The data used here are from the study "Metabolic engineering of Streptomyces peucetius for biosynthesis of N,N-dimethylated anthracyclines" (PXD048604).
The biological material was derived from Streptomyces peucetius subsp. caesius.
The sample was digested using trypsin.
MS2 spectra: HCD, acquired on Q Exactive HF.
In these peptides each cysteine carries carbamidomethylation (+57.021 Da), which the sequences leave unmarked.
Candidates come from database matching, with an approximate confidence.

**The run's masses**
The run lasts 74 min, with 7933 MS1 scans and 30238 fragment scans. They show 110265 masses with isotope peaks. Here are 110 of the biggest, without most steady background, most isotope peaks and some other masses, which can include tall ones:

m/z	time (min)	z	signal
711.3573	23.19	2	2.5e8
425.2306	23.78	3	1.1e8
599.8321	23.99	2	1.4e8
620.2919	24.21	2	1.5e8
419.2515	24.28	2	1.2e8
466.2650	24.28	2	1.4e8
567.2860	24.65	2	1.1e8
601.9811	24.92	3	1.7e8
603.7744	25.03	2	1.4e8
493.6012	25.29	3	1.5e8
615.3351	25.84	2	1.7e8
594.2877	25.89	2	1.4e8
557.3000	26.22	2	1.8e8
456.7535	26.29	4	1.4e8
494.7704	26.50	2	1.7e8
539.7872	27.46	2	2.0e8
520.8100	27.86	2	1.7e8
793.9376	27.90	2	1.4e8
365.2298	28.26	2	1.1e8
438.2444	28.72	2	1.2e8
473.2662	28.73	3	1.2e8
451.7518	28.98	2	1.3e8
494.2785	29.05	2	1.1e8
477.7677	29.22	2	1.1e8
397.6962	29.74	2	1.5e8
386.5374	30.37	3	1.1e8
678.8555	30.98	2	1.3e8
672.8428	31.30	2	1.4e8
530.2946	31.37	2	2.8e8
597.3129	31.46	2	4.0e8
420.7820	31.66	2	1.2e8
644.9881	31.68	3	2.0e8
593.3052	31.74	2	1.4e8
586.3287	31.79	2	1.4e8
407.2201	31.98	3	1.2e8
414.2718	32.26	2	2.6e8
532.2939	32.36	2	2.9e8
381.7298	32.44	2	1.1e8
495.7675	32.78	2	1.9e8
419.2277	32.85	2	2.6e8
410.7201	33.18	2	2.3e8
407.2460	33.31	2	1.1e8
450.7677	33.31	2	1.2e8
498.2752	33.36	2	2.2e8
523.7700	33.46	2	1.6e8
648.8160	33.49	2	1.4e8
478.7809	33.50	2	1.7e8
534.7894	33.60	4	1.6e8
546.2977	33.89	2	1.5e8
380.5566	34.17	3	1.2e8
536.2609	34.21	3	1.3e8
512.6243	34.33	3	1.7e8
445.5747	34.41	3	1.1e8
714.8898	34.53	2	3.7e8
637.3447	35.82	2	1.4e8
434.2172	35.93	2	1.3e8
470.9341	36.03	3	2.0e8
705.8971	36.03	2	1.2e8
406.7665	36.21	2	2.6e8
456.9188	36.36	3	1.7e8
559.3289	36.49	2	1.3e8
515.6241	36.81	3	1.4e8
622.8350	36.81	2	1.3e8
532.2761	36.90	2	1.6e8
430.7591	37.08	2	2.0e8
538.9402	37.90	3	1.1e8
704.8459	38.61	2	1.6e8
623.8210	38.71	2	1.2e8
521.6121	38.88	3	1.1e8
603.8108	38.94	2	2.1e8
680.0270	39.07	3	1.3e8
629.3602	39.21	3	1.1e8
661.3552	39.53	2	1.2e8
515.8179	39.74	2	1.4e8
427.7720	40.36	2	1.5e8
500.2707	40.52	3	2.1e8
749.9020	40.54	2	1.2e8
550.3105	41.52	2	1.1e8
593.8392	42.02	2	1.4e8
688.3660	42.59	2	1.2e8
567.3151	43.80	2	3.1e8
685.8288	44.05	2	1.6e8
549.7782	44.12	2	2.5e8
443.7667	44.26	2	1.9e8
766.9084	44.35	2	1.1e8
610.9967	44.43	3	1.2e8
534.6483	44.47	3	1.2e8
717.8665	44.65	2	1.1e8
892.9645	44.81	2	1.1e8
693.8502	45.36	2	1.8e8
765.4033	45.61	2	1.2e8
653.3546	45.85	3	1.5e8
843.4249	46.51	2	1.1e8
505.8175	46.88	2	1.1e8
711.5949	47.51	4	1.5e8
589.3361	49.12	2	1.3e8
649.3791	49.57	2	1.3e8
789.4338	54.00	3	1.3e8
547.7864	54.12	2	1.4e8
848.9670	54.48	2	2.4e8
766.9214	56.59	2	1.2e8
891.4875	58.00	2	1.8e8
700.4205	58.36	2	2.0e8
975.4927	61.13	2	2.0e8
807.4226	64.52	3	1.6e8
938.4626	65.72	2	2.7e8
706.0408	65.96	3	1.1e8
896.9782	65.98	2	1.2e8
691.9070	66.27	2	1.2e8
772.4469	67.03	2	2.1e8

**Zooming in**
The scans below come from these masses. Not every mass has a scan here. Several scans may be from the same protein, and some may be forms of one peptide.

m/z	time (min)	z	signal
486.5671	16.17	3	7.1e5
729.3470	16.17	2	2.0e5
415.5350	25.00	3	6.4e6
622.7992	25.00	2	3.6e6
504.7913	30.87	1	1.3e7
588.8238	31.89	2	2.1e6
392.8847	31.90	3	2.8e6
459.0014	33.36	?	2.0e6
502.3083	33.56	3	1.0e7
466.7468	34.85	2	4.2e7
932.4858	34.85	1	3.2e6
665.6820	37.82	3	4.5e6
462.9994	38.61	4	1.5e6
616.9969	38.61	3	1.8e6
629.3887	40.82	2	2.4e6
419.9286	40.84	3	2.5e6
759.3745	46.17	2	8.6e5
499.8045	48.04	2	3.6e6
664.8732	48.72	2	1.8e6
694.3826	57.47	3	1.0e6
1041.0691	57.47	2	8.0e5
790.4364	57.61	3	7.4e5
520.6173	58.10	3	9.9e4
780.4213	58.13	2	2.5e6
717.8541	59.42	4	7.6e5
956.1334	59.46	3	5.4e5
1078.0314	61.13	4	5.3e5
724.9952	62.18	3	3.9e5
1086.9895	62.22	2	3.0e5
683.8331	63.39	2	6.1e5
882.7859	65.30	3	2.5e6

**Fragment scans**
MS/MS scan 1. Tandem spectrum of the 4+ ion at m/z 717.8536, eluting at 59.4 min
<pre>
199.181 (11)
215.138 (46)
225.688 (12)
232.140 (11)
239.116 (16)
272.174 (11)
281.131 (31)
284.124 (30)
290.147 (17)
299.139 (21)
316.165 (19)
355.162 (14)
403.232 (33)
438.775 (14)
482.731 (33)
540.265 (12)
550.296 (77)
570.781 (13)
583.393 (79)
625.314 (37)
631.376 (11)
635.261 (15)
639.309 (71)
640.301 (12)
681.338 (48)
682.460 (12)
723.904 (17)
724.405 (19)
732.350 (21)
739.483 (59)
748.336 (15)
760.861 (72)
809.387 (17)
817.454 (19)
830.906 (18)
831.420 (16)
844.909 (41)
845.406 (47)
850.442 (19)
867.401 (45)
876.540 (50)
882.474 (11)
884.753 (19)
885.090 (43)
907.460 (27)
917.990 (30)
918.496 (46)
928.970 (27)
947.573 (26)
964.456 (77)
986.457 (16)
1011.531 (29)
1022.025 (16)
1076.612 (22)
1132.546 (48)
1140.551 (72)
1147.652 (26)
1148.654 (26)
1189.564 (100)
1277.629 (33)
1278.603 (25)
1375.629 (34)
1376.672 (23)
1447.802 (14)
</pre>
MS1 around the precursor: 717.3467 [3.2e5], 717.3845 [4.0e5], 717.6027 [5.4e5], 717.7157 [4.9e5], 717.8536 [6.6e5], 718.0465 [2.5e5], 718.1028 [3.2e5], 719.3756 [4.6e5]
What it could be:
* TLPAELRESVEEHWGPAPGEMFLDR via the M+2 peak - 90%
Assigned peaks: 1189.564 is y11, 550.296 is y4, 964.456 is y8, 681.338 is y5, 1132.546 is y10, 215.138 is b2, 867.401 is y7, 885.090 is y23+++ isotope, 1375.629 is y12, 403.232 is y3, 482.731 is y8++, 284.124 is PGE internal, 884.753 is y23+++, 830.906 is b14-NH3++, 290.147 is y2, 748.336 is y13-NH3++, 355.162 is APGE internal

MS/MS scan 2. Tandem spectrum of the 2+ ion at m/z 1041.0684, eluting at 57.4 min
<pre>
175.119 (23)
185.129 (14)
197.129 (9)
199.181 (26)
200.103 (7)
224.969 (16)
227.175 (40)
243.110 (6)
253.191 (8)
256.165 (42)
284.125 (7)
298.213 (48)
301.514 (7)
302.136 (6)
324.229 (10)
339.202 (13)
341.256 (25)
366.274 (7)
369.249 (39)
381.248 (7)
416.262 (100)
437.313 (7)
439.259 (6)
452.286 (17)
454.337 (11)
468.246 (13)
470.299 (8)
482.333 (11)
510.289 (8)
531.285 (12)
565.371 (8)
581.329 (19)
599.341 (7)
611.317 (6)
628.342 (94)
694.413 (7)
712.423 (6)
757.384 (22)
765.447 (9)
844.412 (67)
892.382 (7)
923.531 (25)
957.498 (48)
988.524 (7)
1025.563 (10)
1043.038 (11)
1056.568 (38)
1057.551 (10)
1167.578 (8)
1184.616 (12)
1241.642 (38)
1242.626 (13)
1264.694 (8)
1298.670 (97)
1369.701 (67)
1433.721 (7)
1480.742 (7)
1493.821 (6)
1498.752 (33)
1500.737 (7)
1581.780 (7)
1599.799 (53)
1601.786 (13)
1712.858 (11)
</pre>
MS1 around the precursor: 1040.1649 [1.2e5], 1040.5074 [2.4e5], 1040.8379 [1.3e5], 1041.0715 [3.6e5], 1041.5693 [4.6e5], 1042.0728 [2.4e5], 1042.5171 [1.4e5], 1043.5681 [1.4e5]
What it could be:
* LLAALTEAGGQVLSEPDGALR - 99%
Assigned peaks: 416.262 is y4, 1298.670 is y13, 628.342 is y6, 844.412 is y8, 1369.701 is y14, 1599.799 is y16, 957.498 is y9, 298.213 is b3, 256.165 is LAA internal, 227.175 is b2, 369.249 is b4, 1241.642 is y12, 1056.568 is y10, 1498.752 is y15, 199.181 is a2, 341.256 is a4, 175.119 is y1, 757.384 is y7, 185.129 is LA internal, 531.285 is y5, 1184.616 is y11, 482.333 is b5, 454.337 is a5, 1025.563 is b11, 765.447 is b8-H2O, 565.371 is b6-H2O, 1480.742 is y15-H2O, 694.413 is b7-H2O, 284.125 is TEA-H2O internal, 1581.780 is y16-H2O, 712.423 is b7, 611.317 is y6-NH3, 302.136 is TEA internal, 243.110 is GGQ internal

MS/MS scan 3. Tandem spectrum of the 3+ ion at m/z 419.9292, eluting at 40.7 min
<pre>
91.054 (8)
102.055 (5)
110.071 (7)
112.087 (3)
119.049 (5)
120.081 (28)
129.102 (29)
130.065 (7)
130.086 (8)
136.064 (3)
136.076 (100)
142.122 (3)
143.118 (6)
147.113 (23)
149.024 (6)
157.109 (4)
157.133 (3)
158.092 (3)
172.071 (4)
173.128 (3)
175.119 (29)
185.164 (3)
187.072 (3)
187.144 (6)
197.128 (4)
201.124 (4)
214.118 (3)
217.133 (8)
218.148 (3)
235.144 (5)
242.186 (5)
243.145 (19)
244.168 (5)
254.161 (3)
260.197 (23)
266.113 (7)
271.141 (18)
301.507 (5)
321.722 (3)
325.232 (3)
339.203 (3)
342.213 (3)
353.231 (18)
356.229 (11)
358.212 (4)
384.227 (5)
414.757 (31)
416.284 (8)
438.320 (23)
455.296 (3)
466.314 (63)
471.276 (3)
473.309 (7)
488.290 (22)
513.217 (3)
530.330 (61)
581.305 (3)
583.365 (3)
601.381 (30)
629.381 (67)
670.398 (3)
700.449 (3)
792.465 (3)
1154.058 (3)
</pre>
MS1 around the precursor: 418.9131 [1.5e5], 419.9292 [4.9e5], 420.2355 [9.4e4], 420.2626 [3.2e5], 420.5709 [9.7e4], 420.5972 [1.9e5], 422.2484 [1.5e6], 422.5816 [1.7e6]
What it could be:
* RPVLYVGGGVLK - 99%
Source protein: Acetolactate synthase (OGH68_26050, A0ABY6IC68)
Assigned peaks: 136.076 is imm. Y, 629.381 is b5, 466.314 is b4, 530.330 is y6, 601.381 is a5, 129.102 is y1-H2O, 260.197 is y2, 438.320 is a4, 147.113 is y1, 271.141 is VGGG internal, 353.231 is b3, 416.284 is y4, 130.086 is y1-NH3, 473.309 is y5, 242.186 is y2-H2O, 172.071 is GGG internal, 197.128 is PV internal, 112.087 is imm. R-NH3, 325.232 is a3, 792.465 is y8, 214.118 is VGG internal, 254.161 is b2

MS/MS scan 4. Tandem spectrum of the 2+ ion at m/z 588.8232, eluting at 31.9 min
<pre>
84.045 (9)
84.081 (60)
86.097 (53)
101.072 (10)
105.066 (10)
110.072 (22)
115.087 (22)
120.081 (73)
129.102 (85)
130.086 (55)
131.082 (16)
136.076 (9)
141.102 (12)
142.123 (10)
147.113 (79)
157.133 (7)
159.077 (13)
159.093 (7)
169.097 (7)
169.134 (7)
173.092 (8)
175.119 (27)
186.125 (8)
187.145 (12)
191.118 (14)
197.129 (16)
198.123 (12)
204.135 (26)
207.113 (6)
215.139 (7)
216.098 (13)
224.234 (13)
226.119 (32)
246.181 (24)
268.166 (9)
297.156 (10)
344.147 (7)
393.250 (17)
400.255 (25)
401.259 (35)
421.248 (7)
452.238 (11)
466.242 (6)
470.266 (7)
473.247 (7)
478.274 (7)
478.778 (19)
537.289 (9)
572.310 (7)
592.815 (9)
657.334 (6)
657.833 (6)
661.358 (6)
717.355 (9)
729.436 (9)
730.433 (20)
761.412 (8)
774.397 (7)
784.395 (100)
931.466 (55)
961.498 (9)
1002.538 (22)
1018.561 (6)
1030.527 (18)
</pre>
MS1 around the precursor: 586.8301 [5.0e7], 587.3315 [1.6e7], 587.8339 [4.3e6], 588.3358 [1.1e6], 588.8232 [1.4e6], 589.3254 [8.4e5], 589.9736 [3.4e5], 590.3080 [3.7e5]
What it could be:
* SAGTRVPDFVK - 99%
Source protein: Acetolactate synthase (OGH68_26050, A0ABY6IC68)
Assigned peaks: 784.395 is b8, 129.102 is y1-H2O, 147.113 is y1, 120.081 is imm. F, 84.081 is imm. K-NH3, 931.466 is b9, 130.086 is y1-NH3, 246.181 is y2, 1002.538 is a10, 1030.527 is b10, 393.250 is y3, 131.082 is a2, 216.098 is b3, 159.077 is b2, 473.247 is b5, 572.310 is b6, 1018.561 is y9

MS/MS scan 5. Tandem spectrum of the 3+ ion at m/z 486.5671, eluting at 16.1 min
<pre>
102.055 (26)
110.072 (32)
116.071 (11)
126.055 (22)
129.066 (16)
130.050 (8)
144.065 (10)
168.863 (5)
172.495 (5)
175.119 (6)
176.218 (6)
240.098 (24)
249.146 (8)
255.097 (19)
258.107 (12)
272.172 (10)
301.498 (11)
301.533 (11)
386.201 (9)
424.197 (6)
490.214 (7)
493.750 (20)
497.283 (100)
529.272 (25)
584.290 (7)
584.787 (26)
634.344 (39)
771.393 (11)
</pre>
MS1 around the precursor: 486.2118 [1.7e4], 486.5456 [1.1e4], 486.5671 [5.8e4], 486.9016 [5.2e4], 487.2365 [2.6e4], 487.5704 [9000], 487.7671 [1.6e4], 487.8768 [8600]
What it could be:
* (+42.01)-TEQASGAHHPQPR - 99%
Source protein: Acetolactate synthase (OGH68_26050, A0ABY6IC68)
Assigned peaks: 497.283 is y4, 634.344 is y5, 110.072 is imm. H, 102.055 is imm. E, 584.787 is y11-NH3++, 529.272 is y10++, 240.098 is EQ-H2O internal, 493.750 is y9++, 255.097 is b2-H2O, 129.066 is GA internal, 258.107 is EQ internal, 116.071 is a1, 771.393 is y6, 144.065 is b1, 272.172 is y2, 386.201 is y6++, 249.146 is y4++, 584.290 is y11-H2O++, 175.119 is y1

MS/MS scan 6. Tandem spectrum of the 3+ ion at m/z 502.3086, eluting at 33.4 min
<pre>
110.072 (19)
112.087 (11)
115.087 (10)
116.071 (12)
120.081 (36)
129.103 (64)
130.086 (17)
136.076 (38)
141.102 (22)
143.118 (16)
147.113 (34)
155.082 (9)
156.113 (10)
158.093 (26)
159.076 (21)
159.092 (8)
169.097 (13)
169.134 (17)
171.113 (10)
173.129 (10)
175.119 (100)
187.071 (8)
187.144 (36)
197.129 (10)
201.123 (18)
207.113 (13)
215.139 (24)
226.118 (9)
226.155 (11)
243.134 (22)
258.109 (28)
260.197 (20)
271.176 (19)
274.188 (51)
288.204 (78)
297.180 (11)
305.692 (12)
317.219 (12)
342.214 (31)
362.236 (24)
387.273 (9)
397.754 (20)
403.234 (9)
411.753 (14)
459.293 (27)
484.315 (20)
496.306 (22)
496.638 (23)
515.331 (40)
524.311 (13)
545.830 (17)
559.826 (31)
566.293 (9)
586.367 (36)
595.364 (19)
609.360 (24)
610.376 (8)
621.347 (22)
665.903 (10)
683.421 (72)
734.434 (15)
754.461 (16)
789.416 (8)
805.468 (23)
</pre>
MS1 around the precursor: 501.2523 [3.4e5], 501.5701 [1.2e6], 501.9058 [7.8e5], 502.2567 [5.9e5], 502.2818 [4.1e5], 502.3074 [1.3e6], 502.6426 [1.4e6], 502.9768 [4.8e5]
What it could be: no peptide assigned

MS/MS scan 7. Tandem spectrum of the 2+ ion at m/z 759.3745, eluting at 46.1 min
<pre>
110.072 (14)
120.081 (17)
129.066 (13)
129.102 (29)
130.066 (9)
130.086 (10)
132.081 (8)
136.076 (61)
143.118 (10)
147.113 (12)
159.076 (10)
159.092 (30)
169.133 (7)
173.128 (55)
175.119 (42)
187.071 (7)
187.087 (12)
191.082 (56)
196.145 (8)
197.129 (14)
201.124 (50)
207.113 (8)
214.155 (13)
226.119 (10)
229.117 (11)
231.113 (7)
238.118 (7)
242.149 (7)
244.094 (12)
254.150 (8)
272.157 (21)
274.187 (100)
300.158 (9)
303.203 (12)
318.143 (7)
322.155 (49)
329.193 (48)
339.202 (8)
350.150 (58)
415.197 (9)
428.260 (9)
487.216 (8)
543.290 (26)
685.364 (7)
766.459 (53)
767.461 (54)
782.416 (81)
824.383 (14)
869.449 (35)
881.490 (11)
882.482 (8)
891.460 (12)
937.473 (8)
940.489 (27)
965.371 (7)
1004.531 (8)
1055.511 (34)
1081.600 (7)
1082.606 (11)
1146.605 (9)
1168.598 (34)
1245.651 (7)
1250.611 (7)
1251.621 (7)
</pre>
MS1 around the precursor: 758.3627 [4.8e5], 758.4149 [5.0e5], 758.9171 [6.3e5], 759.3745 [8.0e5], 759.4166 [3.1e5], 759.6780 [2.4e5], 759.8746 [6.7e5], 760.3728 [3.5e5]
What it could be:
* YWLDASPAAPGDVR - 99%
Assigned peaks: 274.187 is y2, 782.416 is y8, 136.076 is imm. Y, 350.150 is b2, 201.124 is LD-CO internal, 322.155 is a2, 175.119 is y1, 869.449 is y9, 1055.511 is y11, 1168.598 is y12, 159.092 is imm. W, 940.489 is y10, 543.290 is y5, 229.117 is LD internal, 226.119 is APG internal, 159.076 is AS internal, 300.158 is LDA internal, 415.197 is WLD internal, 187.071 is DA internal, 685.364 is y7

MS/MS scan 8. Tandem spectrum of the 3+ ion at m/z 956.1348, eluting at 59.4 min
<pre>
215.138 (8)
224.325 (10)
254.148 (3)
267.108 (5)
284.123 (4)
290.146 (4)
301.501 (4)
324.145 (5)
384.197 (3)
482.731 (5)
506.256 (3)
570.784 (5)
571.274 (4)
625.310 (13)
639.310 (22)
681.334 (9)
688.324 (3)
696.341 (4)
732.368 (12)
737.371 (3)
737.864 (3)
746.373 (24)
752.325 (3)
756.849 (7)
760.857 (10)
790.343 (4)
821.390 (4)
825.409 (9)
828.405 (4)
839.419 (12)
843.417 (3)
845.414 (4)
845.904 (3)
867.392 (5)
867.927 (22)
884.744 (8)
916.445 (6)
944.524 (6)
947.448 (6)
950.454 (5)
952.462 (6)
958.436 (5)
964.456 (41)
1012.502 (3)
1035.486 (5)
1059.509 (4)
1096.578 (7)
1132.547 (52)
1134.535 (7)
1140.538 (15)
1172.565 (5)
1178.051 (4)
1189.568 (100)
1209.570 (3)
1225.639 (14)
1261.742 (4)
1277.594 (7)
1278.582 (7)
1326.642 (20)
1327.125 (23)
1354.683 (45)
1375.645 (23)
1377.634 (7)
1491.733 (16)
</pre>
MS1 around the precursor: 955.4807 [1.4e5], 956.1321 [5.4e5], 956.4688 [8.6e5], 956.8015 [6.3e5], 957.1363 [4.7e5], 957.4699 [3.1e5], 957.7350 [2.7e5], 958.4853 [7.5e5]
What it could be:
* TLPAELRESVEEHWGPAPGEMFLDR - 99%
Assigned peaks: 1189.568 is y11, 1132.547 is y10, 1354.683 is b12, 964.456 is y8, 746.373 is b13++, 1375.645 is y12, 867.927 is b15++, 1326.642 is y23++, 1491.733 is b13, 1225.639 is b11, 839.419 is b14++, 681.334 is y5, 215.138 is b2, 756.849 is y13++, 1096.578 is b10, 916.445 is b16++, 482.731 is y8++, 267.108 is EH internal, 867.392 is y7, 950.454 is parent-NH3+++, 324.145 is HW internal, 1035.486 is y9, 821.390 is y14++, 284.123 is PGE internal, 290.146 is y2, 1178.051 is y20++, 737.371 is b13-H2O++, 688.324 is y12++, 737.864 is b13-NH3++

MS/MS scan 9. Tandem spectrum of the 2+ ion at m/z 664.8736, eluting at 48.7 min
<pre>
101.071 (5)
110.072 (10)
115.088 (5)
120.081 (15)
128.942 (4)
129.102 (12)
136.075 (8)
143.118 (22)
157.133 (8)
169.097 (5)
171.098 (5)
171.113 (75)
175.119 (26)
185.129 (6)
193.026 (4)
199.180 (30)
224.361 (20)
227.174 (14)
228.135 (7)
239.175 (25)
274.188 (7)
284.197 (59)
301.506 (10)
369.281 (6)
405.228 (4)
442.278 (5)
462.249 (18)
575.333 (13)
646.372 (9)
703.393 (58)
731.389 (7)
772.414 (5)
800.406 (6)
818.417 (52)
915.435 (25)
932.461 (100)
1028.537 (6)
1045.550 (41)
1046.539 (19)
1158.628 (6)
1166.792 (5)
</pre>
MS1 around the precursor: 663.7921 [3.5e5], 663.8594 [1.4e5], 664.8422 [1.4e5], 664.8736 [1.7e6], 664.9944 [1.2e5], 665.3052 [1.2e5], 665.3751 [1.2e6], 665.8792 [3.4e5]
What it could be:
* VAIINN(+0.98)GALGMVR - 99%
Source protein: Acetolactate synthase (OGH68_26050, A0ABY6IC68)
Assigned peaks: 932.461 is y9, 171.113 is b2, 284.197 is b3, 703.393 is y7, 818.417 is y8, 1045.550 is y10, 199.180 is II-CO internal, 175.119 is y1, 915.435 is y9-NH3, 143.118 is a2, 462.249 is y4, 227.174 is II internal, 575.333 is y5, 646.372 is y6, 157.133 is AI-CO internal, 228.135 is IN internal, 274.188 is y2, 185.129 is AI internal, 1158.628 is y11, 405.228 is y3

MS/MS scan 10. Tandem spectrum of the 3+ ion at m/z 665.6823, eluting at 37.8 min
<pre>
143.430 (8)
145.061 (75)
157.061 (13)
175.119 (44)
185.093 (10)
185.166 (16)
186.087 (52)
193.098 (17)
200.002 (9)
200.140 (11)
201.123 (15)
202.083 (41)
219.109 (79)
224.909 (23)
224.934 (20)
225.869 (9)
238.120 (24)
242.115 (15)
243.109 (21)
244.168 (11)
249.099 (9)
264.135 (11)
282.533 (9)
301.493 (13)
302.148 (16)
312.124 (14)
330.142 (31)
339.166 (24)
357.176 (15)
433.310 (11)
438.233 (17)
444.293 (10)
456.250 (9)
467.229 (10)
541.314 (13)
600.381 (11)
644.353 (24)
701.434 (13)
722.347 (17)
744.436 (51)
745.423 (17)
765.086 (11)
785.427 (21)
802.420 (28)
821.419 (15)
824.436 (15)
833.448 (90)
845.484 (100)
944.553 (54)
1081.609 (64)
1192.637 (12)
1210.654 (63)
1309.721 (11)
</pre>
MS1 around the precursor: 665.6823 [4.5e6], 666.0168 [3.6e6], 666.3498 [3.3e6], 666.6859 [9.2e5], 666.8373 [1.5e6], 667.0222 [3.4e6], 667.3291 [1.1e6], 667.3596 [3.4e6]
What it could be:
* SGGQPSATVEHVTGAQSLIR - 99%
Source protein: Acetolactate synthase (OGH68_26050, A0ABY6IC68)
Assigned peaks: 845.484 is y8, 833.448 is y16++, 145.061 is b2, 1081.609 is y10, 1210.654 is y11, 944.553 is y9, 186.087 is GQ internal, 744.436 is y7, 175.119 is y1, 202.083 is b3, 330.142 is b4, 243.109 is GGQ internal, 302.148 is a4, 357.176 is PSAT internal, 201.123 is TV internal, 824.436 is y16-H2O++, 541.314 is y10++, 1192.637 is y11-H2O, 1309.721 is y12, 185.093 is PS internal

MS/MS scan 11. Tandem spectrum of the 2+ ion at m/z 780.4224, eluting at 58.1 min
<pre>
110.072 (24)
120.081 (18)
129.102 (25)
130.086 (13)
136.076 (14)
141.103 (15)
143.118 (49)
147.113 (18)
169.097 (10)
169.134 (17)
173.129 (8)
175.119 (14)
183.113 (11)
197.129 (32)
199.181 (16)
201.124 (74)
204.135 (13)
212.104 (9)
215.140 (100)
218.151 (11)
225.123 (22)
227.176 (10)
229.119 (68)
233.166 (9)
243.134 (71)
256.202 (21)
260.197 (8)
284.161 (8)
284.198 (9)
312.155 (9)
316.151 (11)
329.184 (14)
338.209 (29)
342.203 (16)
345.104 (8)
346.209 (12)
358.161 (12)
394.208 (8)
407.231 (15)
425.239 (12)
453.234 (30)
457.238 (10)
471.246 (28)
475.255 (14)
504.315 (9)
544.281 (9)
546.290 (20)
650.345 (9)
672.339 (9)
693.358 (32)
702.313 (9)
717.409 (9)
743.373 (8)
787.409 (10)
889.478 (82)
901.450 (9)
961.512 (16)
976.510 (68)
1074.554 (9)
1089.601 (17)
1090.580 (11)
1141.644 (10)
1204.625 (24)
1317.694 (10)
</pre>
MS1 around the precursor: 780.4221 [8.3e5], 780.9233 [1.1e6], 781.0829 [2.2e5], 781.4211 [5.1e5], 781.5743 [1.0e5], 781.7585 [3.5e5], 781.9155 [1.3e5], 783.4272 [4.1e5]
What it could be:
* ELLDISPVFAEQAK - 99%
Assigned peaks: 215.140 is a2, 889.478 is y8, 201.124 is y2-NH3, 243.134 is b2, 229.119 is LD internal, 976.510 is y9, 197.129 is PV internal, 693.358 is y6, 453.234 is b4-H2O, 338.209 is b3-H2O, 471.246 is b4, 129.102 is y1-H2O, 1204.625 is y11, 225.123 is b2-H2O, 546.290 is y5, 147.113 is y1, 120.081 is imm. F, 1089.601 is y10, 169.134 is PV-CO internal, 342.203 is LLD internal, 199.181 is LL-CO internal, 329.184 is y3-NH3, 475.255 is y4, 130.086 is y1-NH3, 346.209 is y3, 316.151 is DIS internal, 218.151 is y2, 457.238 is y4-H2O, 227.176 is LL internal, 1317.694 is y12, 672.339 is PVFAEQ internal, 650.345 is y12-H2O++, 544.281 is PVFAE internal, 284.161 is SPV internal

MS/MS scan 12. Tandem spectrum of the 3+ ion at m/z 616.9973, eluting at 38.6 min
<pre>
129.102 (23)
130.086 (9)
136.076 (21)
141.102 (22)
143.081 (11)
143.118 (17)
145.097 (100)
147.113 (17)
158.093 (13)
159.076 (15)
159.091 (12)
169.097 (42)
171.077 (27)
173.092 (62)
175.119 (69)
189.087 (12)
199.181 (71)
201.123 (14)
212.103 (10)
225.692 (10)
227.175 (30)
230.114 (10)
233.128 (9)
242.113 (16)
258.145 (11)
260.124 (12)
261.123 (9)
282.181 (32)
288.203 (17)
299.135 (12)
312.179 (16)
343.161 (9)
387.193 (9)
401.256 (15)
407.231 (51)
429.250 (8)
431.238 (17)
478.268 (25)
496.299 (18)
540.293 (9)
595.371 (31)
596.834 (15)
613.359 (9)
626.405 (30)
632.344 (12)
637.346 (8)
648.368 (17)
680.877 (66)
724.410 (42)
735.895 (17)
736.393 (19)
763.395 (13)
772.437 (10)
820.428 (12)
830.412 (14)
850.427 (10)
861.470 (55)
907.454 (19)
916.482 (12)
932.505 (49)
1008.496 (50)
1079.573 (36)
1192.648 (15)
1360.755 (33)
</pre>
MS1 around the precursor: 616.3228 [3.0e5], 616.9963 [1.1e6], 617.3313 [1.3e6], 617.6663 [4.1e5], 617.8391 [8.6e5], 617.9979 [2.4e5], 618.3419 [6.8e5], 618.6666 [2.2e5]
What it could be:
* TASTQPALFAHEVAIHR - 99%
Assigned peaks: 145.097 is a2, 175.119 is y1, 680.877 is y12++, 173.092 is b2, 861.470 is y7, 932.505 is y8, 169.097 is PA internal, 724.410 is y6, 1079.573 is y9, 1360.755 is y12, 282.181 is PAL internal, 595.371 is y5, 171.077 is ST-H2O internal, 141.102 is PA-CO internal, 736.393 is y13-NH3++, 496.299 is y4, 735.895 is y13-H2O++, 431.238 is y7++, 242.113 is b3-H2O, 312.179 is y2, 1192.648 is y10, 596.834 is y10++, 159.076 is AS internal, 158.093 is y1-NH3, 260.124 is b3, 189.087 is ST internal, 212.103 is TQ-H2O internal, 230.114 is TQ internal, 343.161 is b4-H2O, 540.293 is y9++, 429.250 is PALF internal, 637.346 is PALFAH internal

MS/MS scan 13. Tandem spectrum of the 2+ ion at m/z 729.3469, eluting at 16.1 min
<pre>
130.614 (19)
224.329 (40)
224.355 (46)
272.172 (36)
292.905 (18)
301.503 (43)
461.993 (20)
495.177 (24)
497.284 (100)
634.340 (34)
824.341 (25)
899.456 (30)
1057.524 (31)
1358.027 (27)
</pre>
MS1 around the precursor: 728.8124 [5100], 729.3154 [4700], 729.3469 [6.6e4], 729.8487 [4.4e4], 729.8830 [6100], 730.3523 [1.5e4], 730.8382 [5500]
The same neutral mass as scan 5, in a different charge state and at about the same time. The peaks in common include that scan's y2, y4 and y5.
What it could be:
* (+42.01)-TEQASGAHHPQPR - 90%
Source protein: Acetolactate synthase (OGH68_26050, A0ABY6IC68)
Assigned peaks: 497.284 is y4, 272.172 is y2, 634.340 is y5, 1057.524 is y10, 899.456 is y8, 824.341 is b8

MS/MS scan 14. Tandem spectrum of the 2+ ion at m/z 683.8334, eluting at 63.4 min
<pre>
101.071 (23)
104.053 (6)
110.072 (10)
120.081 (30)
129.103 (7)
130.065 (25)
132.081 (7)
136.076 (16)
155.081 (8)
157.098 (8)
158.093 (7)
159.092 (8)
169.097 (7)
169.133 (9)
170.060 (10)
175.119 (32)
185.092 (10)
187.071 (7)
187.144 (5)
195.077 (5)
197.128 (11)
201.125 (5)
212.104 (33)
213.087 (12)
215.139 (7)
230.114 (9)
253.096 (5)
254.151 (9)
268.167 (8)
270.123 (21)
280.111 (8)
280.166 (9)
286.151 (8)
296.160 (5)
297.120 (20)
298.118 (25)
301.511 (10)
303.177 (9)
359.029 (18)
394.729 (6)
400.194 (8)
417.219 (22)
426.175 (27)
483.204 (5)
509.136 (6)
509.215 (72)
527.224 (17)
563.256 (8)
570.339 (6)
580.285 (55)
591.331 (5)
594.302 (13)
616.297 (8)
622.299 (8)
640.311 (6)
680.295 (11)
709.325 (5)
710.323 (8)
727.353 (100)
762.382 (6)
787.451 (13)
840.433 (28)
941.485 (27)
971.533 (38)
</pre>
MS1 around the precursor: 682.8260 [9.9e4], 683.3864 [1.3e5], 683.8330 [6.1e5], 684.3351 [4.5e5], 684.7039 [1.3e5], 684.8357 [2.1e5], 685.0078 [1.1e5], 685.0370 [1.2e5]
What it could be:
* (-17.03)-QWQTLFYNQR - 99%
Source protein: Acetolactate synthase (OGH68_26050, A0ABY6IC68)
Assigned peaks: 727.353 is y5, 509.215 is b4-H2O, 580.285 is y4, 212.104 is QT-H2O internal, 175.119 is y1, 120.081 is imm. F, 840.433 is y6, 426.175 is b3, 941.485 is y7, 298.118 is b2, 101.071 is imm. Q, 417.219 is y3, 270.123 is a2, 527.224 is b4, 136.076 is imm. Y, 197.128 is TL-H2O internal, 230.114 is QT internal, 303.177 is y2, 622.299 is b5-H2O, 280.111 is b2-H2O, 563.256 is y4-NH3, 400.194 is y3-NH3, 710.323 is y5-NH3, 286.151 is y2-NH3, 159.092 is imm. W, 158.093 is y1-NH3, 215.139 is TL internal, 640.311 is b5, 187.144 is TL-CO internal

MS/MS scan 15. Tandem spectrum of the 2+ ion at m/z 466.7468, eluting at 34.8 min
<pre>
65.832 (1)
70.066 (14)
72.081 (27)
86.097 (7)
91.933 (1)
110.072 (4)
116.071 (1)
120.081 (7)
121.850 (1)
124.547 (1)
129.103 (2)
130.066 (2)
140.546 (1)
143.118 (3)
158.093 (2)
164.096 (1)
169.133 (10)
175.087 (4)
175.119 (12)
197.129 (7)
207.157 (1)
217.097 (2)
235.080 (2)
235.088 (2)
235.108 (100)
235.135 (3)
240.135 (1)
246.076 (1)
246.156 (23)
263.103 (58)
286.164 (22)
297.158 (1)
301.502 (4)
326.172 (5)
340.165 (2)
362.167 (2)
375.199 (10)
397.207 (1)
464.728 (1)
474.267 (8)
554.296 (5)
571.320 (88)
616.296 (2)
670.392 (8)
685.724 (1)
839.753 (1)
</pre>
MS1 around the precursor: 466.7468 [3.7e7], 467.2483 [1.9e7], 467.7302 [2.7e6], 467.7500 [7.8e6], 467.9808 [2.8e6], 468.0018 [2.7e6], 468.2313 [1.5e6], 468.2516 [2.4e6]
What it could be:
* DFVPVEAR - 99%
Assigned peaks: 235.108 is a2, 571.320 is y5, 263.103 is b2, 72.081 is imm. V, 246.156 is y2, 286.164 is y5++, 70.066 is imm. P, 175.119 is y1, 169.133 is VP-CO internal, 375.199 is y3, 670.392 is y6, 474.267 is y4, 120.081 is imm. F, 197.129 is VP internal, 554.296 is y5-NH3, 326.172 is PVE internal, 158.093 is y1-NH3, 362.167 is b3, 397.207 is PVEA internal

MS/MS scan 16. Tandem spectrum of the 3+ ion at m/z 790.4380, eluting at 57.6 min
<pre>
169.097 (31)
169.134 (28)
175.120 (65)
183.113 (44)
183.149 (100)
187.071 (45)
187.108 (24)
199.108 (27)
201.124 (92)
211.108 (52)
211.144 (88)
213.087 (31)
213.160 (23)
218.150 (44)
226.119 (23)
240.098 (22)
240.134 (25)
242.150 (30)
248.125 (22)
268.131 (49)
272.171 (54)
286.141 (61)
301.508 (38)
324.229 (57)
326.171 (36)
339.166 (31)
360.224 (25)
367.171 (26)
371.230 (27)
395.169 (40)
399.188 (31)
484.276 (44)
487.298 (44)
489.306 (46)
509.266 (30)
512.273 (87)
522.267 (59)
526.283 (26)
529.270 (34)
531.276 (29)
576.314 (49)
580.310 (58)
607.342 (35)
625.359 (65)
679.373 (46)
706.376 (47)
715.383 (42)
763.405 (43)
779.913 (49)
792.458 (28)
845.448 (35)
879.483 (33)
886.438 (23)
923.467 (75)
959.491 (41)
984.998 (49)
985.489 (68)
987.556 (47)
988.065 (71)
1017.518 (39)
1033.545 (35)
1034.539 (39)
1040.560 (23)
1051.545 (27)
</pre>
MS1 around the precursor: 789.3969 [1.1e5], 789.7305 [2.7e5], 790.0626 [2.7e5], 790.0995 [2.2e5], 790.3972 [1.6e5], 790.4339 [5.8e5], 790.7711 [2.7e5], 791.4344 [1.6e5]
What it could be:
* DAAHGVARPAAPLTTFLVGYAAAK via the M+1 peak - 90%
Assigned peaks: 201.124 is y2-NH3, 512.273 is y10-NH3++, 988.065 is y20++ isotope, 580.310 is y6, 779.913 is b16-H2O++, 987.556 is y20++, 706.376 is b15-H2O++, 679.373 is y7, 187.071 is b2, 218.150 is y2, 715.383 is b15++, 395.169 is b4, 1017.518 is b11, 845.448 is b17++, 509.266 is b11++, 792.458 is y8, 367.171 is a4, 240.134 is PAA internal, 360.224 is y4, 1040.560 is y10, 240.098 is b3-H2O

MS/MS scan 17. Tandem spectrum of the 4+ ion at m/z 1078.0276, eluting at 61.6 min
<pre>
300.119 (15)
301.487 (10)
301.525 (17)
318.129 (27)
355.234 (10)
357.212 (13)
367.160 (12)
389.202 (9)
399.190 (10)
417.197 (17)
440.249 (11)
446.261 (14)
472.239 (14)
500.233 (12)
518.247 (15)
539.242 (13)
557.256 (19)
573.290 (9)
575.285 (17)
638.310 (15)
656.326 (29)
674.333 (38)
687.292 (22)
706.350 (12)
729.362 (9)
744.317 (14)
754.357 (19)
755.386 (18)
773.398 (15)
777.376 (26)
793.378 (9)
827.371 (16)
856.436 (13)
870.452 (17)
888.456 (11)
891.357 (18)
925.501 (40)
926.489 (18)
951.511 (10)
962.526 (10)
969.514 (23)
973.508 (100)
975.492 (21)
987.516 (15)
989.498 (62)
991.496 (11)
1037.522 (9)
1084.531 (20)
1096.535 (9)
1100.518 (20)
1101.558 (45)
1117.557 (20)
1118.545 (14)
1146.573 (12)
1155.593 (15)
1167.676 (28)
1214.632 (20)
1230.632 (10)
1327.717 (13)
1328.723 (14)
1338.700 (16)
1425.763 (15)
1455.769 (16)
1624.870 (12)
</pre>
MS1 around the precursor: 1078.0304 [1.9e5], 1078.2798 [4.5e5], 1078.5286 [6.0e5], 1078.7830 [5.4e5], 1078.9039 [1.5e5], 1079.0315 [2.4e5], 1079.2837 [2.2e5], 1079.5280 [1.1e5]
What it could be: no peptide assigned

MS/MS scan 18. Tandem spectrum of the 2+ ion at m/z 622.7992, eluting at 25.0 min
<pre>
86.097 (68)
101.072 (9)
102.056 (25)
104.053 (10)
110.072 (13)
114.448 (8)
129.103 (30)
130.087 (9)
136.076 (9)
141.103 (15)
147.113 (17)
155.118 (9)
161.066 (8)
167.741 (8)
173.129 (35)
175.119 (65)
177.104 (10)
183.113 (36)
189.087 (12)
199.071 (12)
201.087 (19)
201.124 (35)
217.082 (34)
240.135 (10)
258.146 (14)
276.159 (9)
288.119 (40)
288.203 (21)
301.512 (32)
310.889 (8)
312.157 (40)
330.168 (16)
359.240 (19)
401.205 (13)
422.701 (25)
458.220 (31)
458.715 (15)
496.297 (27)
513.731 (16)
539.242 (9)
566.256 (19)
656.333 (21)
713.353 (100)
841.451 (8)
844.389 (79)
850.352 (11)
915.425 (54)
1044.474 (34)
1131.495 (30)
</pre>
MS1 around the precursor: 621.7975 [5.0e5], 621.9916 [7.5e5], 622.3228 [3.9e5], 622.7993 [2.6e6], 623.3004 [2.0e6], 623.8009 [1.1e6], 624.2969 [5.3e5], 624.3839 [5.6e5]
What it could be:
* LSEAMGCHAIR - 99%
Source protein: Acetolactate synthase (OGH68_26050, A0ABY6IC68)
Assigned peaks: 713.353 is y6, 844.389 is y7, 86.097 is imm. L/I, 175.119 is y1, 915.425 is y8, 312.157 is b3-H2O, 288.119 is SEA internal, 183.113 is b2-H2O, 173.129 is a2, 201.124 is b2, 217.082 is SE internal, 1044.474 is y9, 458.220 is y8++, 1131.495 is y10, 496.297 is y4, 102.056 is imm. E, 422.701 is y7++, 656.333 is y5, 288.203 is y2, 359.240 is y3, 566.256 is y10++, 201.087 is EA internal, 513.731 is y9-H2O++, 330.168 is b3, 110.072 is imm. H, 401.205 is b4, 189.087 is SE-CO internal, 199.071 is SE-H2O internal, 104.053 is imm. M

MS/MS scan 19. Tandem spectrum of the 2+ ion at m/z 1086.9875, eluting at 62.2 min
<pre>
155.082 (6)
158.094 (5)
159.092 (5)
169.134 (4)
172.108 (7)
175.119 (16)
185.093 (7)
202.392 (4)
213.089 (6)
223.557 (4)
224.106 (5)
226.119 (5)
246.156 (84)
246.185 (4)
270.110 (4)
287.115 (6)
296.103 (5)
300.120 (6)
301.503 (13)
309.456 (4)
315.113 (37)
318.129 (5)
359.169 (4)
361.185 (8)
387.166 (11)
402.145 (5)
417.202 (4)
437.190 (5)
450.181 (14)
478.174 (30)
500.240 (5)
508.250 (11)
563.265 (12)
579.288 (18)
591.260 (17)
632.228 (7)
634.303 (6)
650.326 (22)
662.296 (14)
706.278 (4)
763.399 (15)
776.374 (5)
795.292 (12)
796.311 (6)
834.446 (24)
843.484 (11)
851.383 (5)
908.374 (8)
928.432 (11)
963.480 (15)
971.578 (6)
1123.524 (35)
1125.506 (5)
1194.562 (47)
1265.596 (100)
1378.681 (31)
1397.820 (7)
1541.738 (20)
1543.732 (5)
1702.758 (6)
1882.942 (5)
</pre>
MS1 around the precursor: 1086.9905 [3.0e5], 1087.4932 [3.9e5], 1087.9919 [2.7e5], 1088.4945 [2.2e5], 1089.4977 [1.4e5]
What it could be:
* TTDPGCYIAACEALAAFDAR - 99%
Assigned peaks: 1265.596 is y12, 246.156 is y2, 1194.562 is y11, 315.113 is PGC internal, 1123.524 is y10, 1378.681 is y13, 478.174 is PGCY internal, 834.446 is y8, 650.326 is y6, 1541.738 is y14, 579.288 is y5, 591.260 is PGCYI internal, 175.119 is y1, 963.480 is y9, 763.399 is y7, 662.296 is PGCYIA internal, 795.292 is b7, 508.250 is y4, 928.432 is y17++, 361.185 is y3, 908.374 is b8, 632.228 is b6, 185.093 is b2-H2O, 155.082 is PG internal, 300.120 is b3-H2O, 213.089 is DP internal, 318.129 is b3, 158.094 is y1-NH3, 851.383 is y15++, 270.110 is DPG internal

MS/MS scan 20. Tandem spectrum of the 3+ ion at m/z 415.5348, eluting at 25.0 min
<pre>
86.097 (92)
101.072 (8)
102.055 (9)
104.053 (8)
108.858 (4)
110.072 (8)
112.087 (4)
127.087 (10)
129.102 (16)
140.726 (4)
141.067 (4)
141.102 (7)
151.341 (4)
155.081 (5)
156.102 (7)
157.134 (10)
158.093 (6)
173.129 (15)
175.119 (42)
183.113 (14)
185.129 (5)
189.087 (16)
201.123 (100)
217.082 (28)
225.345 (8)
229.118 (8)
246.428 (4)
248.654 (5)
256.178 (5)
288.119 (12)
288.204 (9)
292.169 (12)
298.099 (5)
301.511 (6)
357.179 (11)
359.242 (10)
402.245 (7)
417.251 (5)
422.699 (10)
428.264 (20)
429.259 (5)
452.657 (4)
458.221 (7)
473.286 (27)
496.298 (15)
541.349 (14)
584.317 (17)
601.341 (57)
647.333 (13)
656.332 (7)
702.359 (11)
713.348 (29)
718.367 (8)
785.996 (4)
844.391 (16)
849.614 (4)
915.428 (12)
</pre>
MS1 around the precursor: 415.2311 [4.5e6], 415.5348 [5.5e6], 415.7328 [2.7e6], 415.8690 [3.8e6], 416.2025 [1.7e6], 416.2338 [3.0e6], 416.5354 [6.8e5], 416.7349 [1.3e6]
Same neutral mass as scan 18, in a different charge state and at about the same time. Recurring here: scan 18's y3, y4, y5, y6, y7, y7++, y8 and y8++.
What it could be:
* LSEAMGCHAIR - 99%
Source protein: Acetolactate synthase (OGH68_26050, A0ABY6IC68)
Assigned peaks: 201.123 is b2, 86.097 is imm. L/I, 175.119 is y1, 713.348 is y6, 217.082 is SE internal, 189.087 is SE-CO internal, 844.391 is y7, 173.129 is a2, 496.298 is y4, 183.113 is b2-H2O, 915.428 is y8, 288.119 is SEA internal, 357.179 is y6++, 422.699 is y7++, 359.242 is y3, 157.134 is AI-CO internal, 102.055 is imm. E, 288.204 is y2, 110.072 is imm. H, 104.053 is imm. M, 458.221 is y8++, 656.332 is y5, 158.093 is y1-NH3, 248.654 is y4++, 185.129 is AI internal, 298.099 is CH internal, 112.087 is imm. R-NH3

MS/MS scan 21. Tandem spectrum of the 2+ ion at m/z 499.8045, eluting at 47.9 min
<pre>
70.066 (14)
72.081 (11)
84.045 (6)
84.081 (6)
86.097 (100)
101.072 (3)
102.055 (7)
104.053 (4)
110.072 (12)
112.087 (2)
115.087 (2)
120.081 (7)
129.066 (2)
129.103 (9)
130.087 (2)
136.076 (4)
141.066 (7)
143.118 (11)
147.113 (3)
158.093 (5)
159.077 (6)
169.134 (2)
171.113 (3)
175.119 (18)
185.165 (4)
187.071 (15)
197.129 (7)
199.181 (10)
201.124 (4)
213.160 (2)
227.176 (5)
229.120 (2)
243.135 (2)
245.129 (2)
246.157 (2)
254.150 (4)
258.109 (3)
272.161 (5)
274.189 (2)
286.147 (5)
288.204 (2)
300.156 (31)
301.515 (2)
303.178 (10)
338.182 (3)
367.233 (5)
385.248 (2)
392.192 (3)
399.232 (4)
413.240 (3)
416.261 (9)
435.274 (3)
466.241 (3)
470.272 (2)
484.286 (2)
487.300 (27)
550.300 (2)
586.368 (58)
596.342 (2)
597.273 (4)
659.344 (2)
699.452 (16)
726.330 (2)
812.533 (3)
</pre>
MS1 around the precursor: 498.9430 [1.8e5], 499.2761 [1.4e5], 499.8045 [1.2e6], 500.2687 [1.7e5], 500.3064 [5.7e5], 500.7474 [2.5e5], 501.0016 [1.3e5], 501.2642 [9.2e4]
What it could be:
* ADLIVALGAR - 99%
Source protein: Acetolactate synthase (OGH68_26050, A0ABY6IC68)
Assigned peaks: 86.097 is imm. L/I, 586.368 is y6, 300.156 is b3, 487.300 is y5, 175.119 is y1, 699.452 is y7, 187.071 is b2, 72.081 is imm. V, 143.118 is VA-CO internal, 303.178 is y3, 199.181 is LI-CO internal, 416.261 is y4, 159.077 is a2, 158.093 is y1-NH3, 227.176 is LI internal, 272.161 is a3, 201.124 is DL-CO internal, 399.232 is y4-NH3, 185.165 is IV-CO internal, 413.240 is b4, 101.072 is GA-CO internal, 812.533 is y8, 171.113 is VA internal, 213.160 is IV internal, 229.120 is DL internal, 246.157 is y2, 470.272 is y5-NH3, 129.066 is GA internal, 112.087 is imm. R-NH3

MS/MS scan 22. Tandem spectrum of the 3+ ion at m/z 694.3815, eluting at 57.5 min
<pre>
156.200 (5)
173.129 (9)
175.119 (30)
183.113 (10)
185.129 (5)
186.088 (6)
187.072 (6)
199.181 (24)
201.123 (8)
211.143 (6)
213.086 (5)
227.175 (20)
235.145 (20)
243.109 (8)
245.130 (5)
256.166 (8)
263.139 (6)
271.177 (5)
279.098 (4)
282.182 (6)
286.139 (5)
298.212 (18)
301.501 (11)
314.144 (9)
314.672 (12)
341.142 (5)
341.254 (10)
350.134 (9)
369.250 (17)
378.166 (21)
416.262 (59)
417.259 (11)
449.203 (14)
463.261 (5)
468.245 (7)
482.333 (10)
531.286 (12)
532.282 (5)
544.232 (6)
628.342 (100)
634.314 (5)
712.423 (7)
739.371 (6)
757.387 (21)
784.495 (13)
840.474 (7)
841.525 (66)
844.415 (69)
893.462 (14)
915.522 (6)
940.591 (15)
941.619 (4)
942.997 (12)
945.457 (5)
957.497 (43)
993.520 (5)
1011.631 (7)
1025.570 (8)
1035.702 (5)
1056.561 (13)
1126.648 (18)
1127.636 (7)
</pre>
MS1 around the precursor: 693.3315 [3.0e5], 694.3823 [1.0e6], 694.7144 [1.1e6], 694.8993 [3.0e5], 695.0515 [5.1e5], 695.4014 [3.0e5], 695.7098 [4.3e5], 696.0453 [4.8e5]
Same neutral mass as scan 2, in a different charge state and at about the same time. Shared peaks include that scan's y1, y4, y5, y6, y7, y8, y9 and y10.
What it could be:
* LLAALTEAGGQVLSEPDGALR - 99%
Assigned peaks: 628.342 is y6, 844.415 is y8, 416.262 is y4, 957.497 is y9, 175.119 is y1, 199.181 is a2, 757.387 is y7, 227.175 is b2, 298.212 is b3, 369.250 is b4, 1056.561 is y10, 314.672 is y6++, 531.286 is y5, 482.333 is b5, 183.113 is LS-H2O internal, 341.254 is a4, 173.129 is LS-CO internal, 314.144 is AGGQ internal, 1025.570 is b11, 243.109 is GGQ internal, 201.123 is LS internal, 256.166 is LAA internal, 840.474 is b9, 712.423 is b7, 186.088 is GQ internal, 739.371 is y7-H2O, 185.129 is LA internal, 213.086 is PD internal, 271.177 is y2-NH3, 341.142 is PDGA internal
Looks chimeric with: VYDAVGGAVLGLVR, 2+, precursor 694.90. Ions: 263.139 is b2, 378.166 is b3, 449.203 is b4, 841.525 is y9, 940.591 is y10, 1011.631 is y11

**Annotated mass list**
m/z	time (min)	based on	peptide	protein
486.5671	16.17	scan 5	(+42.01)-TEQASGAHHPQPR	Acetolactate synthase (A0ABY6IC68)
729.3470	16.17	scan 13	(+42.01)-TEQASGAHHPQPR	Acetolactate synthase (A0ABY6IC68)
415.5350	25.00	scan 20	LSEAMGCHAIR	Acetolactate synthase (A0ABY6IC68)
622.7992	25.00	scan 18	LSEAMGCHAIR	Acetolactate synthase (A0ABY6IC68)
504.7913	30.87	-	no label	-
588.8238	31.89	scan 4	SAGTRVPDFVK	Acetolactate synthase (A0ABY6IC68)
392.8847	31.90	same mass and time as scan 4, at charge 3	SAGTRVPDFVK	Acetolactate synthase (A0ABY6IC68)
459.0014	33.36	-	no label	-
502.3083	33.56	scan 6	no label	-
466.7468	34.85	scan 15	DFVPVEAR	-
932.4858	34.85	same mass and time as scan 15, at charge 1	DFVPVEAR	-
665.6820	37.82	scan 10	SGGQPSATVEHVTGAQSLIR	Acetolactate synthase (A0ABY6IC68)
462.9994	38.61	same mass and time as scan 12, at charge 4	TASTQPALFAHEVAIHR	-
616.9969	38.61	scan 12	TASTQPALFAHEVAIHR	-
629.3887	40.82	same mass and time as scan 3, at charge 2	RPVLYVGGGVLK	Acetolactate synthase (A0ABY6IC68)
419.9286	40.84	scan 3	RPVLYVGGGVLK	Acetolactate synthase (A0ABY6IC68)
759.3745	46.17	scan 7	YWLDASPAAPGDVR	-
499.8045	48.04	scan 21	ADLIVALGAR	Acetolactate synthase (A0ABY6IC68)
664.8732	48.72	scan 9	VAIINN(+0.98)GALGMVR	Acetolactate synthase (A0ABY6IC68)
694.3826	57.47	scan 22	LLAALTEAGGQVLSEPDGALR	-
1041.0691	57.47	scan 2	LLAALTEAGGQVLSEPDGALR	-
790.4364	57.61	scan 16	DAAHGVARPAAPLTTFLVGYAAAK via the M+1 peak	-
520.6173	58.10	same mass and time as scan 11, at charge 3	ELLDISPVFAEQAK	-
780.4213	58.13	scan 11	ELLDISPVFAEQAK	-
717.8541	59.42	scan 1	TLPAELRESVEEHWGPAPGEMFLDR via the M+2 peak	-
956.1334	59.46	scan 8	TLPAELRESVEEHWGPAPGEMFLDR	-
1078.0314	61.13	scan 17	no label	-
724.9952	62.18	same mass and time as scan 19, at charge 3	TTDPGCYIAACEALAAFDAR	-
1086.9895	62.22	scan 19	TTDPGCYIAACEALAAFDAR	-
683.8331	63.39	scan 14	(-17.03)-QWQTLFYNQR	Acetolactate synthase (A0ABY6IC68)
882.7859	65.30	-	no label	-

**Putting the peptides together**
- Scans 3, 4, 5, 9, 10, 13, 14, 18, 20 and 21: 8 peptides of Acetolactate synthase (OGH68_26050, A0ABY6IC68). These scans cover residues 2-14, 17-36, 230-241, 295-304, 498-520 and 538-559 of its 622 residues.